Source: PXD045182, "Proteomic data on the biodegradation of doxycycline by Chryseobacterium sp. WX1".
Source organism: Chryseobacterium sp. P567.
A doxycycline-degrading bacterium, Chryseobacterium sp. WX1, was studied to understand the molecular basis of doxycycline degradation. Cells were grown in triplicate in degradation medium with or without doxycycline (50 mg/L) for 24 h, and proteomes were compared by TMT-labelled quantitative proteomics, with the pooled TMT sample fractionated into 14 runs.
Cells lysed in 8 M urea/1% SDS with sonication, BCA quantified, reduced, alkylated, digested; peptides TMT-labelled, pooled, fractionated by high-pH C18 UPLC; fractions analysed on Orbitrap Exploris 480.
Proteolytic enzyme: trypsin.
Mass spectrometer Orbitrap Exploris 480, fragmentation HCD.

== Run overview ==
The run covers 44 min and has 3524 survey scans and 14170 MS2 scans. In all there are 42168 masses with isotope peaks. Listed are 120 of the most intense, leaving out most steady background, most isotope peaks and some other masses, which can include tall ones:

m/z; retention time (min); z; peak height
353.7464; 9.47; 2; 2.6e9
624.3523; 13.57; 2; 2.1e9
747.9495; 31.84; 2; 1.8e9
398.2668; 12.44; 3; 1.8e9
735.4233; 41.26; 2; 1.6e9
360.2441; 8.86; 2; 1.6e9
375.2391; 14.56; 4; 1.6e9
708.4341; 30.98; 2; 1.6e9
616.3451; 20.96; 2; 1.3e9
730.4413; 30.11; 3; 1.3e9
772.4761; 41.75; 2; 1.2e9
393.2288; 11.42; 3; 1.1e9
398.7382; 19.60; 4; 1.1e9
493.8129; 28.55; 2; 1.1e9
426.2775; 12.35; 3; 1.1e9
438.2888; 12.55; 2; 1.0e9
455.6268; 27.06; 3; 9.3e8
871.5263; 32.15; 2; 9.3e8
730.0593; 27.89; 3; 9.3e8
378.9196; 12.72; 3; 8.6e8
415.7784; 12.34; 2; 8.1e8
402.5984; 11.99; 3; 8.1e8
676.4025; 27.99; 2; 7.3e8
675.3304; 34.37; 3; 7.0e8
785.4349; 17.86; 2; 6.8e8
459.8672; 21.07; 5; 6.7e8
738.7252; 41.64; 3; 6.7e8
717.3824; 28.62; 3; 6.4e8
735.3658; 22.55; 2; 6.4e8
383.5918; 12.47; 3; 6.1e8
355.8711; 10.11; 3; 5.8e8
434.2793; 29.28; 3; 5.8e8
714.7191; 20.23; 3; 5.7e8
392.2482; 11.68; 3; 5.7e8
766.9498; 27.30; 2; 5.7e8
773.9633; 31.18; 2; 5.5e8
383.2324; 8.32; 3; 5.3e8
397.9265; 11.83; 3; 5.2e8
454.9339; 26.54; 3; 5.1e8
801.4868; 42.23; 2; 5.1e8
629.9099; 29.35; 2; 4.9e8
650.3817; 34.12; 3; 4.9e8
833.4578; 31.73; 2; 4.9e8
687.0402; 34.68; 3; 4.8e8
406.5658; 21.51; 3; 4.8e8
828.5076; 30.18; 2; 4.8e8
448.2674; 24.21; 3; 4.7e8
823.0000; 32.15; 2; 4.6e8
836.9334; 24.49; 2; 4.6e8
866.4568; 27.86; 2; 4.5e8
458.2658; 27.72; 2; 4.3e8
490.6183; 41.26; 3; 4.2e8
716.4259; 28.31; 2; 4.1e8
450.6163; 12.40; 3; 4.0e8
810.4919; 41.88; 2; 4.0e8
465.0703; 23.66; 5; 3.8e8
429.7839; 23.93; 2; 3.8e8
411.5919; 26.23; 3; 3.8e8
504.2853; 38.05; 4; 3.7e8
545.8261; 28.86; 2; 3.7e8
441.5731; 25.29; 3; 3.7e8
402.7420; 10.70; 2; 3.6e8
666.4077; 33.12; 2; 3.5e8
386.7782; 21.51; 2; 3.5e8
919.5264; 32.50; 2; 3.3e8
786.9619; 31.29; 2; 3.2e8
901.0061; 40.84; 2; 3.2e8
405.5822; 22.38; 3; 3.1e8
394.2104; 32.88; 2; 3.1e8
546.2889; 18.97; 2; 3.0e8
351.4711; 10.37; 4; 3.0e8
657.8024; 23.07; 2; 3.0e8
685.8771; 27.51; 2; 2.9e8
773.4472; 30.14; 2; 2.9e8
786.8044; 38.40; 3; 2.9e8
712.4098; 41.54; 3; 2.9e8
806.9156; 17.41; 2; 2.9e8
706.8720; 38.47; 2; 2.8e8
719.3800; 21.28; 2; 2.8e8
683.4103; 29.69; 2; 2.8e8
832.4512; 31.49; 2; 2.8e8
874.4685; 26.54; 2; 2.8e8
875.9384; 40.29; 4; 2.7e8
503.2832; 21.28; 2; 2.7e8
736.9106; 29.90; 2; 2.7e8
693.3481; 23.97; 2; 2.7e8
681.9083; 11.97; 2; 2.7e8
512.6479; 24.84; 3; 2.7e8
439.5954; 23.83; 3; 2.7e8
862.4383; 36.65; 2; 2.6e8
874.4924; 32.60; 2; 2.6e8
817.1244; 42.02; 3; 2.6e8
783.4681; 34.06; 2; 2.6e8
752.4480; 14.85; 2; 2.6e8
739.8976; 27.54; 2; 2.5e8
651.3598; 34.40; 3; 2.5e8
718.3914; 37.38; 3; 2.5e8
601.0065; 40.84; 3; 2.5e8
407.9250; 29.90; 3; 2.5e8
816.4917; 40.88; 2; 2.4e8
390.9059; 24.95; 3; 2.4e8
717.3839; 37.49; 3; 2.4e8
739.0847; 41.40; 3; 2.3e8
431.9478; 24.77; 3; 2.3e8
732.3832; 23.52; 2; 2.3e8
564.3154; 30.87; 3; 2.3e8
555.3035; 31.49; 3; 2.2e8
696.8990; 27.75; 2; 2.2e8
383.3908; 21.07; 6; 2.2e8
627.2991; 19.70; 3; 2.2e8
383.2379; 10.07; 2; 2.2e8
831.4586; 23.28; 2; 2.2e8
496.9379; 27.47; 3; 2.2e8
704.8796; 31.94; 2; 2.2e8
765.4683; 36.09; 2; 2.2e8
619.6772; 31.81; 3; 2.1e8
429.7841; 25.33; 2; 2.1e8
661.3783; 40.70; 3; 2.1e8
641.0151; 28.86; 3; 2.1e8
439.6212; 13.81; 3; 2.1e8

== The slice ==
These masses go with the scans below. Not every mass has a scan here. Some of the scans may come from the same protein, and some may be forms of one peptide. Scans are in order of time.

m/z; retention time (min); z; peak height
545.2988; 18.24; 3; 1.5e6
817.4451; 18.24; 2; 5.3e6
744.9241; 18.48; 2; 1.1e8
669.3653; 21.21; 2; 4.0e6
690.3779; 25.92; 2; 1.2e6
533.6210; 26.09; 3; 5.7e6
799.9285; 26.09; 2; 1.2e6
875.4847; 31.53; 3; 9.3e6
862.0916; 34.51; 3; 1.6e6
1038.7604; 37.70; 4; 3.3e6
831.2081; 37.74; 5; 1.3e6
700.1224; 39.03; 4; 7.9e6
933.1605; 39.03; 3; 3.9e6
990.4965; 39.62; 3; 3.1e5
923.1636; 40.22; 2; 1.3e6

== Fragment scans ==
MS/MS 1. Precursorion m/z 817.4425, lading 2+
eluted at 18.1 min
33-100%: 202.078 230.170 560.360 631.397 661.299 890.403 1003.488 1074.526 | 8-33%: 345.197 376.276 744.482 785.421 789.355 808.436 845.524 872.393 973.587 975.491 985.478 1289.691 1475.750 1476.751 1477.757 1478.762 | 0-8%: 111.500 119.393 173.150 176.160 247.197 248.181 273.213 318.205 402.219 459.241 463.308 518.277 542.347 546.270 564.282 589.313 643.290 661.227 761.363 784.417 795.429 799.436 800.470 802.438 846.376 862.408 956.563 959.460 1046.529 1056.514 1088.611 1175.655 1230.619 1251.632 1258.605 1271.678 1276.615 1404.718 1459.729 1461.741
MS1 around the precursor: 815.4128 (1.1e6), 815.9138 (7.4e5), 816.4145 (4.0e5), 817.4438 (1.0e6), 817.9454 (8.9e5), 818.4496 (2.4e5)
What each peak is:
  376.276 y1 +K[TMT6plex]
  463.308 y2 +S
  560.360 y3 +P
  631.397 y4 +A
  744.482 y5 +I
  845.524 y6 +T
  973.587 y7 +Q
  1088.611 y8 +D
  1175.655 y9 +S
  1289.691 y11 +GG
  345.197 b1 +[TMT6plex]-N[Deamidated]
  402.219 b2 +G
  459.241 b3 +G
  546.270 b4 +S
  661.299 b5 +D
  789.355 b6 +Q
  890.403 b7 +T
  1003.488 b8 +I
  1074.526 b9 +A
  1258.605 b11 +PS
  542.347 y3-H2O
  956.563 y7-NH3
  1271.678 y11-H2O
  643.290 b5-H2O
  872.393 b7-H2O
  985.478 b8-H2O
  1056.514 b9-H2O
  518.277 a4
  761.363 a6
  862.408 a7
  975.491 a8
  1046.529 a9
  1230.619 a11
  808.436 precursor-H2O++
  230.170 whole tag
Candidates: {"[TMT6plex]-N[Deamidated]GGSDQTIAPSK[TMT6plex]": "99%"}
Source protein: M42 family peptidase (EU348_21195, A0A411DT69, Chryseobacterium indologenes)

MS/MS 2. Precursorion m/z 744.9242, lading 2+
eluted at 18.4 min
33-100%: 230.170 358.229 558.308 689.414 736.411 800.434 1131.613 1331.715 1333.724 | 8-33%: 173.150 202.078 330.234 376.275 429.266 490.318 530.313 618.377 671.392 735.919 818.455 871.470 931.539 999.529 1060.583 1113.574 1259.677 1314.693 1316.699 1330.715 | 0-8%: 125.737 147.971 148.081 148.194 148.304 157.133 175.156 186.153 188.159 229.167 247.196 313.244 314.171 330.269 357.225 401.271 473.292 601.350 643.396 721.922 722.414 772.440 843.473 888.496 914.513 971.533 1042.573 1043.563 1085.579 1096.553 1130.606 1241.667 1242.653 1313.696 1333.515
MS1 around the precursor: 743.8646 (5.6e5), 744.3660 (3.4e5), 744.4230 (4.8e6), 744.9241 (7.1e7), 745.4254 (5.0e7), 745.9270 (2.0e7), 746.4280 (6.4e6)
What each peak is:
  376.275 y1 +K[TMT6plex]
  490.318 y2 +N
  618.377 y3 +Q
  689.414 y4 +A
  818.455 y5 +E
  931.539 y6 +L
  1060.583 y7 +E
  1131.613 y8 +A
  358.229 b1 +[TMT6plex]-Q
  429.266 b2 +A
  558.308 b3 +E
  671.392 b4 +L
  800.434 b5 +E
  871.470 b6 +A
  999.529 b7 +Q
  1113.574 b8 +N
  473.292 y2-NH3
  601.350 y3-NH3
  914.513 y6-NH3
  1042.573 y7-H2O
  1043.563 y7-NH3
  1096.553 b8-NH3
  330.234 a1
  401.271 a2
  530.313 a3
  643.396 a4
  772.440 a5
  843.473 a6
  971.533 a7
  1085.579 a8
  735.919 precursor-H2O++
  736.411 precursor-NH3++
  314.171 AEL internal
  230.170 whole tag
Candidates: {"[TMT6plex]-QAELEAQNK[TMT6plex]": "99%"}
Source protein: DUF1049 domain-containing protein (EU348_13415, A0A411DP25, Chryseobacterium indologenes)

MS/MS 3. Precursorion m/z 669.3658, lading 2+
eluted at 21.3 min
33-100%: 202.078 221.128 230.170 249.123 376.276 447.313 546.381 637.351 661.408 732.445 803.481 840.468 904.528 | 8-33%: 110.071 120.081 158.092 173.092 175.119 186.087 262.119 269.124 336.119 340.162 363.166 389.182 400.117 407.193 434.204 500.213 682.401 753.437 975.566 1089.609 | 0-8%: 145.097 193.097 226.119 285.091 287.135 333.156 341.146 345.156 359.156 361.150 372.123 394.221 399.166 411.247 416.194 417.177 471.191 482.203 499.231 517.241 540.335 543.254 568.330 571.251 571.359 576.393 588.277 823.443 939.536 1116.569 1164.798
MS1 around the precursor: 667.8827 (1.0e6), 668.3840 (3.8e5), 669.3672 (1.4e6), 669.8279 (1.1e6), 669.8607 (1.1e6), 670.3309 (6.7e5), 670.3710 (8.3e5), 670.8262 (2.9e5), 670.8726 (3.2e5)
What each peak is:
  376.276 y1 +K[TMT6plex]
  447.313 y2 +A
  546.381 y3 +V
  661.408 y4 +D
  732.445 y5 +A
  803.481 y6 +A
  904.528 y7 +T
  975.566 y8 +A
  1089.609 y9 +N
  249.123 b2 +TF
  363.166 b3 +N
  434.204 b4 +A
  345.156 b3-H2O
  416.194 b4-H2O
  417.177 b4-NH3
  517.241 b5-H2O
  588.277 b6-H2O
  221.128 a2
  145.097 AT-CO internal
  158.092 NA-CO internal
  173.092 AT internal
  186.087 NA internal
  262.119 FN internal
  269.124 NAT-H2O internal
  287.135 NAT internal
  333.156 FNA internal
  359.156 TAAD internal
  120.081 imm(F)
  230.170 whole tag
Candidates: {"TFNATAADVAK[TMT6plex]": "99%"}
Source protein: TonB-dependent receptor (EU348_22185, A0A411DTJ3, Chryseobacterium indologenes)

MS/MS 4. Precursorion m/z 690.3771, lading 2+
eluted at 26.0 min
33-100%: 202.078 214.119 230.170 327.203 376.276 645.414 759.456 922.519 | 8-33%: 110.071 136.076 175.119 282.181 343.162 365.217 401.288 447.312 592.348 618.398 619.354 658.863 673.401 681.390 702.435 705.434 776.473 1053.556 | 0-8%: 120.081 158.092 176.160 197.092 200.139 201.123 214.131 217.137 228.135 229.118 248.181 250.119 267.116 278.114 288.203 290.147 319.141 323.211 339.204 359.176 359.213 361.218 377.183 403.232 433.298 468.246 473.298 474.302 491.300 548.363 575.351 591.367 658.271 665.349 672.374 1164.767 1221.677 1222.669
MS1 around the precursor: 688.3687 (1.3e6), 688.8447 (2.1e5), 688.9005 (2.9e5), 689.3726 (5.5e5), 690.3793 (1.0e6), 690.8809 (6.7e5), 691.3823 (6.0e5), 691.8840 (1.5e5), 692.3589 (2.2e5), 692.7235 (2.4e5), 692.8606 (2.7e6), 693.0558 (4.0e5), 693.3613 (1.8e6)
What each peak is:
  376.276 y1 +K[TMT6plex]
  447.312 y2 +A
  548.363 y3 +T
  645.414 y4 +P
  702.435 y5 +G
  759.456 y6 +G
  922.519 y7 +Y
  1053.556 y8 +M
  214.119 b2 +VN
  327.203 b3 +L
  197.092 b2-NH3
  200.139 NL-CO internal
  228.135 NL internal
  278.114 YGG internal
  359.176 NLM internal
  136.076 imm(Y)
  230.170 whole tag
Candidates: {"VNLMYGGPTAK[TMT6plex]": "90%"}
Source protein: MCE family protein (EU348_13330, A0A411DP20, Chryseobacterium indologenes)

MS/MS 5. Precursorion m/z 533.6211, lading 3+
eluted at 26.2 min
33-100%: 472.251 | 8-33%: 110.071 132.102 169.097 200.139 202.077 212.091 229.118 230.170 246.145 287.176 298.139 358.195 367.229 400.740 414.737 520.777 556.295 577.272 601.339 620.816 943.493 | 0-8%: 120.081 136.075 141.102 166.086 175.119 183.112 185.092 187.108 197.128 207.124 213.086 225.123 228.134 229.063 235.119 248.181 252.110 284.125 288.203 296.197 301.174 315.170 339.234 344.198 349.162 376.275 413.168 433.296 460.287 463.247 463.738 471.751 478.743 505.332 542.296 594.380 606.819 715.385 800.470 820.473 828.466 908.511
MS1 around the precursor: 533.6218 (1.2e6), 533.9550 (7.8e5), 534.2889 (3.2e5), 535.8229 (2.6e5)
What each peak is:
  132.102 y1 +I
  246.145 y2 +N
  367.229 b1 +[TMT6plex]-H
  601.339 b3 +PH
  301.174 b3++
  715.385 b4 +N
  358.195 b4++
  828.466 b5 +I
  414.737 b5++
  943.493 b6 +D
  472.251 b6++
  520.777 b7++ +P
  556.295 b8++ +A
  620.816 b9++ +E
  228.134 y2-H2O
  229.118 y2-NH3
  463.247 b6-H2O++
  463.738 b6-NH3++
  339.234 a1
  800.470 a5
  141.102 PA-CO internal
  169.097 PA internal
  185.092 DP-CO internal
  207.124 PH-CO internal
  213.086 DP internal
  235.119 PH internal
  252.110 HN internal
  284.125 DPA internal
  298.139 PAE internal
  349.162 PHN internal
  413.168 DPAE internal
  577.272 PHNID internal
  110.071 imm(H)
  230.170 whole tag
Candidates: {"[TMT6plex]-HPHNIDPAEINI": "99%"}
Source protein: Thioesterase (EU348_18745, A0A411DS00, Chryseobacterium indologenes)

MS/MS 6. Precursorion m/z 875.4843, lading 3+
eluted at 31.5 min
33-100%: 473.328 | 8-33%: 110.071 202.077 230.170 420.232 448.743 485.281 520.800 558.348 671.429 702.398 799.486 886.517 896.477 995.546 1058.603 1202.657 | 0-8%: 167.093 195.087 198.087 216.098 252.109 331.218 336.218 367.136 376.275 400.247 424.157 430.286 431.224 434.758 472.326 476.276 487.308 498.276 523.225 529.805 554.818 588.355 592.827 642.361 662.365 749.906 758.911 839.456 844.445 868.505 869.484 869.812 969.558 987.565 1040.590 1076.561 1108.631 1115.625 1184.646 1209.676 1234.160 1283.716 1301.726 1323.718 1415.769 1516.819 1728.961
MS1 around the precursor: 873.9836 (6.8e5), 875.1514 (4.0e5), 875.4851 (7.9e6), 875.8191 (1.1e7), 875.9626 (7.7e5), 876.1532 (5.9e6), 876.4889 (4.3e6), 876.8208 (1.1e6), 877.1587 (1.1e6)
What each peak is:
  376.275 y1 +K[TMT6plex]
  473.328 y2 +P
  588.355 y3 +D
  702.398 y4 +N
  839.456 y5 +H
  420.232 y5++
  896.477 y6 +G
  448.743 y6++
  995.546 y7 +V
  498.276 y7++
  1108.631 y8 +L
  554.818 y8++
  1209.676 y9 +T
  1323.718 y10 +N
  662.365 y10++
  331.218 b1 +[TMT6plex]-T
  430.286 b2 +V
  487.308 b3 +G
  558.348 b4 +A
  671.429 b5 +L
  799.486 b6 +Q
  886.517 b7 +S
  987.565 b8 +T
  1058.603 b9 +A
  1115.625 b10 +G
  1202.657 b11 +S
  1301.726 b12 +V
  1415.769 b13 +N
  1516.819 b14 +T
  1728.961 b16 +LV
  1076.561 b20++
  868.505 b7-H2O
  969.558 b8-H2O
  1040.590 b9-H2O
  1184.646 b11-H2O
  1283.716 b12-H2O
  869.484 precursor-H2O+++
  869.812 precursor-NH3+++
  167.093 GH-CO internal
  195.087 GH internal
  198.087 QS-H2O internal
  216.098 QS internal
  252.109 HN internal
  367.136 HND internal
  424.157 GHND internal
  110.071 imm(H)
  230.170 whole tag
Candidates: {"[TMT6plex]-TVGALQSTAGSVNTLVGHNDPK[TMT6plex]": "99%"}
Source protein: MCE family protein (EU348_13330, A0A411DP20, Chryseobacterium indologenes)

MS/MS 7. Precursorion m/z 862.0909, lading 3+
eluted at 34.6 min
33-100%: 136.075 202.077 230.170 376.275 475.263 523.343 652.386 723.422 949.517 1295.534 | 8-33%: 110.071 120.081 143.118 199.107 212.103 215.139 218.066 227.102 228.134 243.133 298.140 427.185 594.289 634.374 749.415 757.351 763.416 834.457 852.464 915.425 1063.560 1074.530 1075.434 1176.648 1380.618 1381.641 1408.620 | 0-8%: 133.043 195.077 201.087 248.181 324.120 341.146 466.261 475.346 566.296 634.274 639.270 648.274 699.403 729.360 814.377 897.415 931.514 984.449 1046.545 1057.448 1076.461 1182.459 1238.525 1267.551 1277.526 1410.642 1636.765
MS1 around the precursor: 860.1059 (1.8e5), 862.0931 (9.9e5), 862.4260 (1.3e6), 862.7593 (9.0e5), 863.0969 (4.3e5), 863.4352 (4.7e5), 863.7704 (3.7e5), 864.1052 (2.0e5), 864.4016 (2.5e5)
What each peak is:
  376.275 y1 +K[TMT6plex]
  523.343 y2 +F
  652.386 y3 +E
  723.422 y4 +A
  852.464 y5 +E
  949.517 y6 +P
  475.263 y6++
  1063.560 y7 +N
  1176.648 y8 +I
  243.133 b2 +IE
  594.289 b5 +VDH
  757.351 b6 +Y
  814.377 b7 +G
  915.425 b8 +T
  1238.525 b10 +C[Carbamidomethyl]Y
  1295.534 b11 +G
  648.274 b11++
  1408.620 b12 +I
  634.374 y3-H2O
  834.457 y5-H2O
  931.514 y6-H2O
  466.261 y6-H2O++
  1046.545 y7-NH3
  897.415 b8-H2O
  1057.448 b9-H2O
  1277.526 b11-H2O
  639.270 b11-H2O++
  215.139 a2
  566.296 a5
  729.360 a6
  1380.618 a12
  199.107 PE-CO internal
  201.087 EA internal
  212.103 NP internal
  227.102 PE internal
  228.134 IN internal
  298.140 PEA internal
  341.146 NPE internal
  427.185 PEAE internal
  110.071 imm(H)
  120.081 imm(F)
  133.043 imm(C(cam))
  136.075 imm(Y)
  230.170 whole tag
Candidates: {"IEVDHYGTC[Carbamidomethyl]YGIINPEAEFK[TMT6plex]": "99%"}
Source protein: M42 family peptidase (EU348_21195, A0A411DT69, Chryseobacterium indologenes)

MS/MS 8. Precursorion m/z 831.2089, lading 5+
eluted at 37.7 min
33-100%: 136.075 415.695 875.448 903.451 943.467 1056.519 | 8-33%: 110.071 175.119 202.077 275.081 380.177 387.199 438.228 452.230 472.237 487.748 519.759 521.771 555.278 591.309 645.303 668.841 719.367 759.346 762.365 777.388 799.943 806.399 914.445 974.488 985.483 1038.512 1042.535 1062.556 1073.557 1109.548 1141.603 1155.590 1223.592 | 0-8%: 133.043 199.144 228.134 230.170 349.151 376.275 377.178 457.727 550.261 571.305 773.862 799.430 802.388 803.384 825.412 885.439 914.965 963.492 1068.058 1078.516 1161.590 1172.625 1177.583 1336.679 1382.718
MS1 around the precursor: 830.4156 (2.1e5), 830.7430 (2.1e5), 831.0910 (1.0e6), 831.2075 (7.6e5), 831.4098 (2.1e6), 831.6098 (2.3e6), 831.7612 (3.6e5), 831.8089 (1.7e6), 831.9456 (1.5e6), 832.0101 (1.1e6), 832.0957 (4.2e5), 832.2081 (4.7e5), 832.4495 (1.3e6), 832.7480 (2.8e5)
What each peak is:
  175.119 y1 +R
  377.178 y3 +SD
  591.309 y5 +TL
  719.367 y6 +Q
  806.399 y7 +S
  903.451 y8 +P
  452.230 y8++
  974.488 y9 +A
  487.748 y9++
  1073.557 y10 +V
  1172.625 y11 +V
  1068.058 y21++
  645.303 b4
  759.346 b5 +N
  943.467 b7 +AI
  1042.535 b8 +V
  1141.603 b9 +V
  885.439 y8-H2O
  1155.590 y11-NH3
  199.144 VV internal
  228.134 NI internal
  275.081 C[Carbamidomethyl]N internal
  110.071 imm(H)
  133.043 imm(C(cam))
  230.170 whole tag
Candidates: {"[TMT6plex]-DANDNAIVVC[Carbamidomethyl]NMENIDPVGVHTGDSIVVAPSQTLSDR": "90%"}
Source protein: Carbamoyl phosphate synthase large chain (carB, A0A411DKQ7, Chryseobacterium indologenes)

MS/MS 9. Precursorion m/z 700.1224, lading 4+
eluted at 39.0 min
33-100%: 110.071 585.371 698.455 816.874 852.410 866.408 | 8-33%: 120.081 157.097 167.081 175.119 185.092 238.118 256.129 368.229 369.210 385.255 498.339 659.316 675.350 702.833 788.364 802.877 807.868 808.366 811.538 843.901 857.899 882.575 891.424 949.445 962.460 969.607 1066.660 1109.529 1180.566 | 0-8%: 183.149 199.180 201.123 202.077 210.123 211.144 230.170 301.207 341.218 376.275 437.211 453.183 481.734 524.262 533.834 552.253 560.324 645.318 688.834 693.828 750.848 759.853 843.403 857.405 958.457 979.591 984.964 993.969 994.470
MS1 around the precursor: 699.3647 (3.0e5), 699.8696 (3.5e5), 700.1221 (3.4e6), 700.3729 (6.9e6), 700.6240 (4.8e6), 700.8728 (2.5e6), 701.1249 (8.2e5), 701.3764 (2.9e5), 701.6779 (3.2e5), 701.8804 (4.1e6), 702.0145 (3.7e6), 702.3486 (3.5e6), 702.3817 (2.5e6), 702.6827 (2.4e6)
What each peak is:
  175.119 y1 +R
  385.255 y3 +PL
  498.339 y4 +L
  585.371 y5 +S
  698.455 y6 +I
  811.538 y7 +L
  882.575 y8 +A
  969.607 y9 +S
  1066.660 y10 +P
  533.834 y10++
  301.207 b1 +[TMT6plex]-A
  560.324 b4 +TGT
  675.350 b5 +D
  891.424 b7 +TD
  962.460 b8 +A
  1109.529 b9 +F
  1180.566 b10 +A
  659.316 b11++ +H
  702.833 b12++ +S
  759.853 b13++ +N
  788.364 b14++ +G
  816.874 b15++ +G
  866.408 b16++ +V
  958.457 b18++ +PS
  993.969 b19++ +A
  368.229 y3-NH3
  341.218 y6-NH3++
  693.828 b12-H2O++
  750.848 b13-H2O++
  807.868 b15-H2O++
  808.366 b15-NH3++
  857.405 b16-H2O++
  857.899 b16-NH3++
  949.445 b18-H2O++
  984.964 b19-H2O++
  157.097 GV internal
  167.081 PS-H2O internal
  183.149 LP-CO internal
  185.092 PS internal
  201.123 IS internal
  211.144 LP internal
  238.118 PSA-H2O internal
  256.129 PSA internal
  369.210 PSAL internal
  110.071 imm(H)
  120.081 imm(F)
  230.170 whole tag
  994.470 b19++ isotope
Candidates: {"[TMT6plex]-ATGTDTDAFAHSNGGVPSALISLPLR": "99%"}
Source protein: M42 family peptidase (EU348_21195, A0A411DT69, Chryseobacterium indologenes)

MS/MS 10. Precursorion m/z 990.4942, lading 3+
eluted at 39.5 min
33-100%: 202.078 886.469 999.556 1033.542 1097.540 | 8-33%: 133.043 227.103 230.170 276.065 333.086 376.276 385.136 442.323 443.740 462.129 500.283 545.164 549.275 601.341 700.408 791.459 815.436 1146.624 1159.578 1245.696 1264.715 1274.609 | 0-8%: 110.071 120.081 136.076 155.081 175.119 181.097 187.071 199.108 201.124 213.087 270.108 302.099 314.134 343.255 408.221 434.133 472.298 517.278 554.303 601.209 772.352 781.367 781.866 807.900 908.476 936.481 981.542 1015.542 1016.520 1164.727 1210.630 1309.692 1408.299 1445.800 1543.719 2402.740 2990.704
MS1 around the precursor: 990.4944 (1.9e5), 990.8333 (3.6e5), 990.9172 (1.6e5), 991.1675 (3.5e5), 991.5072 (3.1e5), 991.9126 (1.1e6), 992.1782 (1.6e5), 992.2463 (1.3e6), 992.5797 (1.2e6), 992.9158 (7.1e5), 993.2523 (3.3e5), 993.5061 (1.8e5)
What each peak is:
  175.119 y1 +R
  554.303 y4 +HIE
  1097.540 y9
  549.275 y9++
  1210.630 y10 +I
  1309.692 y11 +V
  472.298 b2 +[TMT6plex]-EI
  601.341 b3 +E
  700.408 b4 +V
  815.436 b5 +D
  886.469 b6 +A
  999.556 b7 +I
  1159.578 b8 +C[Carbamidomethyl]
  1274.609 b9 +D
  1033.542 y9-CH4SO
  517.278 y9-CH4SO++
  1146.624 y10-CH4SO
  1245.696 y11-CH4SO
  981.542 b7-H2O
  1543.719 b12-H2O
  302.099 DGE internal
  333.086 C[Carbamidomethyl]DG internal
  462.129 C[Carbamidomethyl]DGE internal
  110.071 imm(H)
  133.043 imm(C(cam))
  230.170 whole tag
Candidates: {"[TMT6plex]-EIEVDAIC[Carbamidomethyl]DGETVVIPGIM[Oxidation]EHIER": "95%"}
Source protein: Carbamoyl phosphate synthase large chain (carB, A0A411DKQ7, Chryseobacterium indologenes)

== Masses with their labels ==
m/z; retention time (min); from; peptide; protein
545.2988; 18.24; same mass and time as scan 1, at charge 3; [TMT6plex]-N[Deamidated]GGSDQTIAPSK[TMT6plex]; M42 family peptidase (A0A411DT69)
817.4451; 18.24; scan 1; [TMT6plex]-N[Deamidated]GGSDQTIAPSK[TMT6plex]; M42 family peptidase (A0A411DT69)
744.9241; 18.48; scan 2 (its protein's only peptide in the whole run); [TMT6plex]-QAELEAQNK[TMT6plex]; DUF1049 domain-containing protein (A0A411DP25) (rests on one peptide)
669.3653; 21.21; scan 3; TFNATAADVAK[TMT6plex]; TonB-dependent receptor (A0A411DTJ3)
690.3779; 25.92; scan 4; VNLMYGGPTAK[TMT6plex]; MCE family protein (A0A411DP20)
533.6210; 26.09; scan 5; [TMT6plex]-HPHNIDPAEINI; Thioesterase (A0A411DS00)
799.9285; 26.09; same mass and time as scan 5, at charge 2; [TMT6plex]-HPHNIDPAEINI; Thioesterase (A0A411DS00)
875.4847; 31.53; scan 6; [TMT6plex]-TVGALQSTAGSVNTLVGHNDPK[TMT6plex]; MCE family protein (A0A411DP20)
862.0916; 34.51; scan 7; IEVDHYGTC[Carbamidomethyl]YGIINPEAEFK[TMT6plex]; M42 family peptidase (A0A411DT69)
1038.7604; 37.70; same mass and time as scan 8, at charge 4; [TMT6plex]-DANDNAIVVC[Carbamidomethyl]NMENIDPVGVHTGDSIVVAPSQTLSDR; carB
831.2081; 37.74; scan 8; [TMT6plex]-DANDNAIVVC[Carbamidomethyl]NMENIDPVGVHTGDSIVVAPSQTLSDR; carB
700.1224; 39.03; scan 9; [TMT6plex]-ATGTDTDAFAHSNGGVPSALISLPLR; M42 family peptidase (A0A411DT69)
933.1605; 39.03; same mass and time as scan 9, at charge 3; [TMT6plex]-ATGTDTDAFAHSNGGVPSALISLPLR; M42 family peptidase (A0A411DT69)
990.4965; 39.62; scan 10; [TMT6plex]-EIEVDAIC[Carbamidomethyl]DGETVVIPGIM[Oxidation]EHIER; carB
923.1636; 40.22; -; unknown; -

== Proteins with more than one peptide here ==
- Scans 1, 7 and 9: 3 peptides of M42 family peptidase (EU348_21195, A0A411DT69, Chryseobacterium indologenes). These scans cover residues 42-61, 89-100 and 295-320 of its 357 residues.
- Scans 4 and 6: 2 peptides of MCE family protein (EU348_13330, A0A411DP20, Chryseobacterium indologenes). These scans cover residues 113-123 and 187-208 of its 316 residues.
- Scans 8 and 10: 2 peptides of Carbamoyl phosphate synthase large chain (carB, A0A411DKQ7, Chryseobacterium indologenes). These scans cover residues 222-258 and 753-776 of its 1059 residues.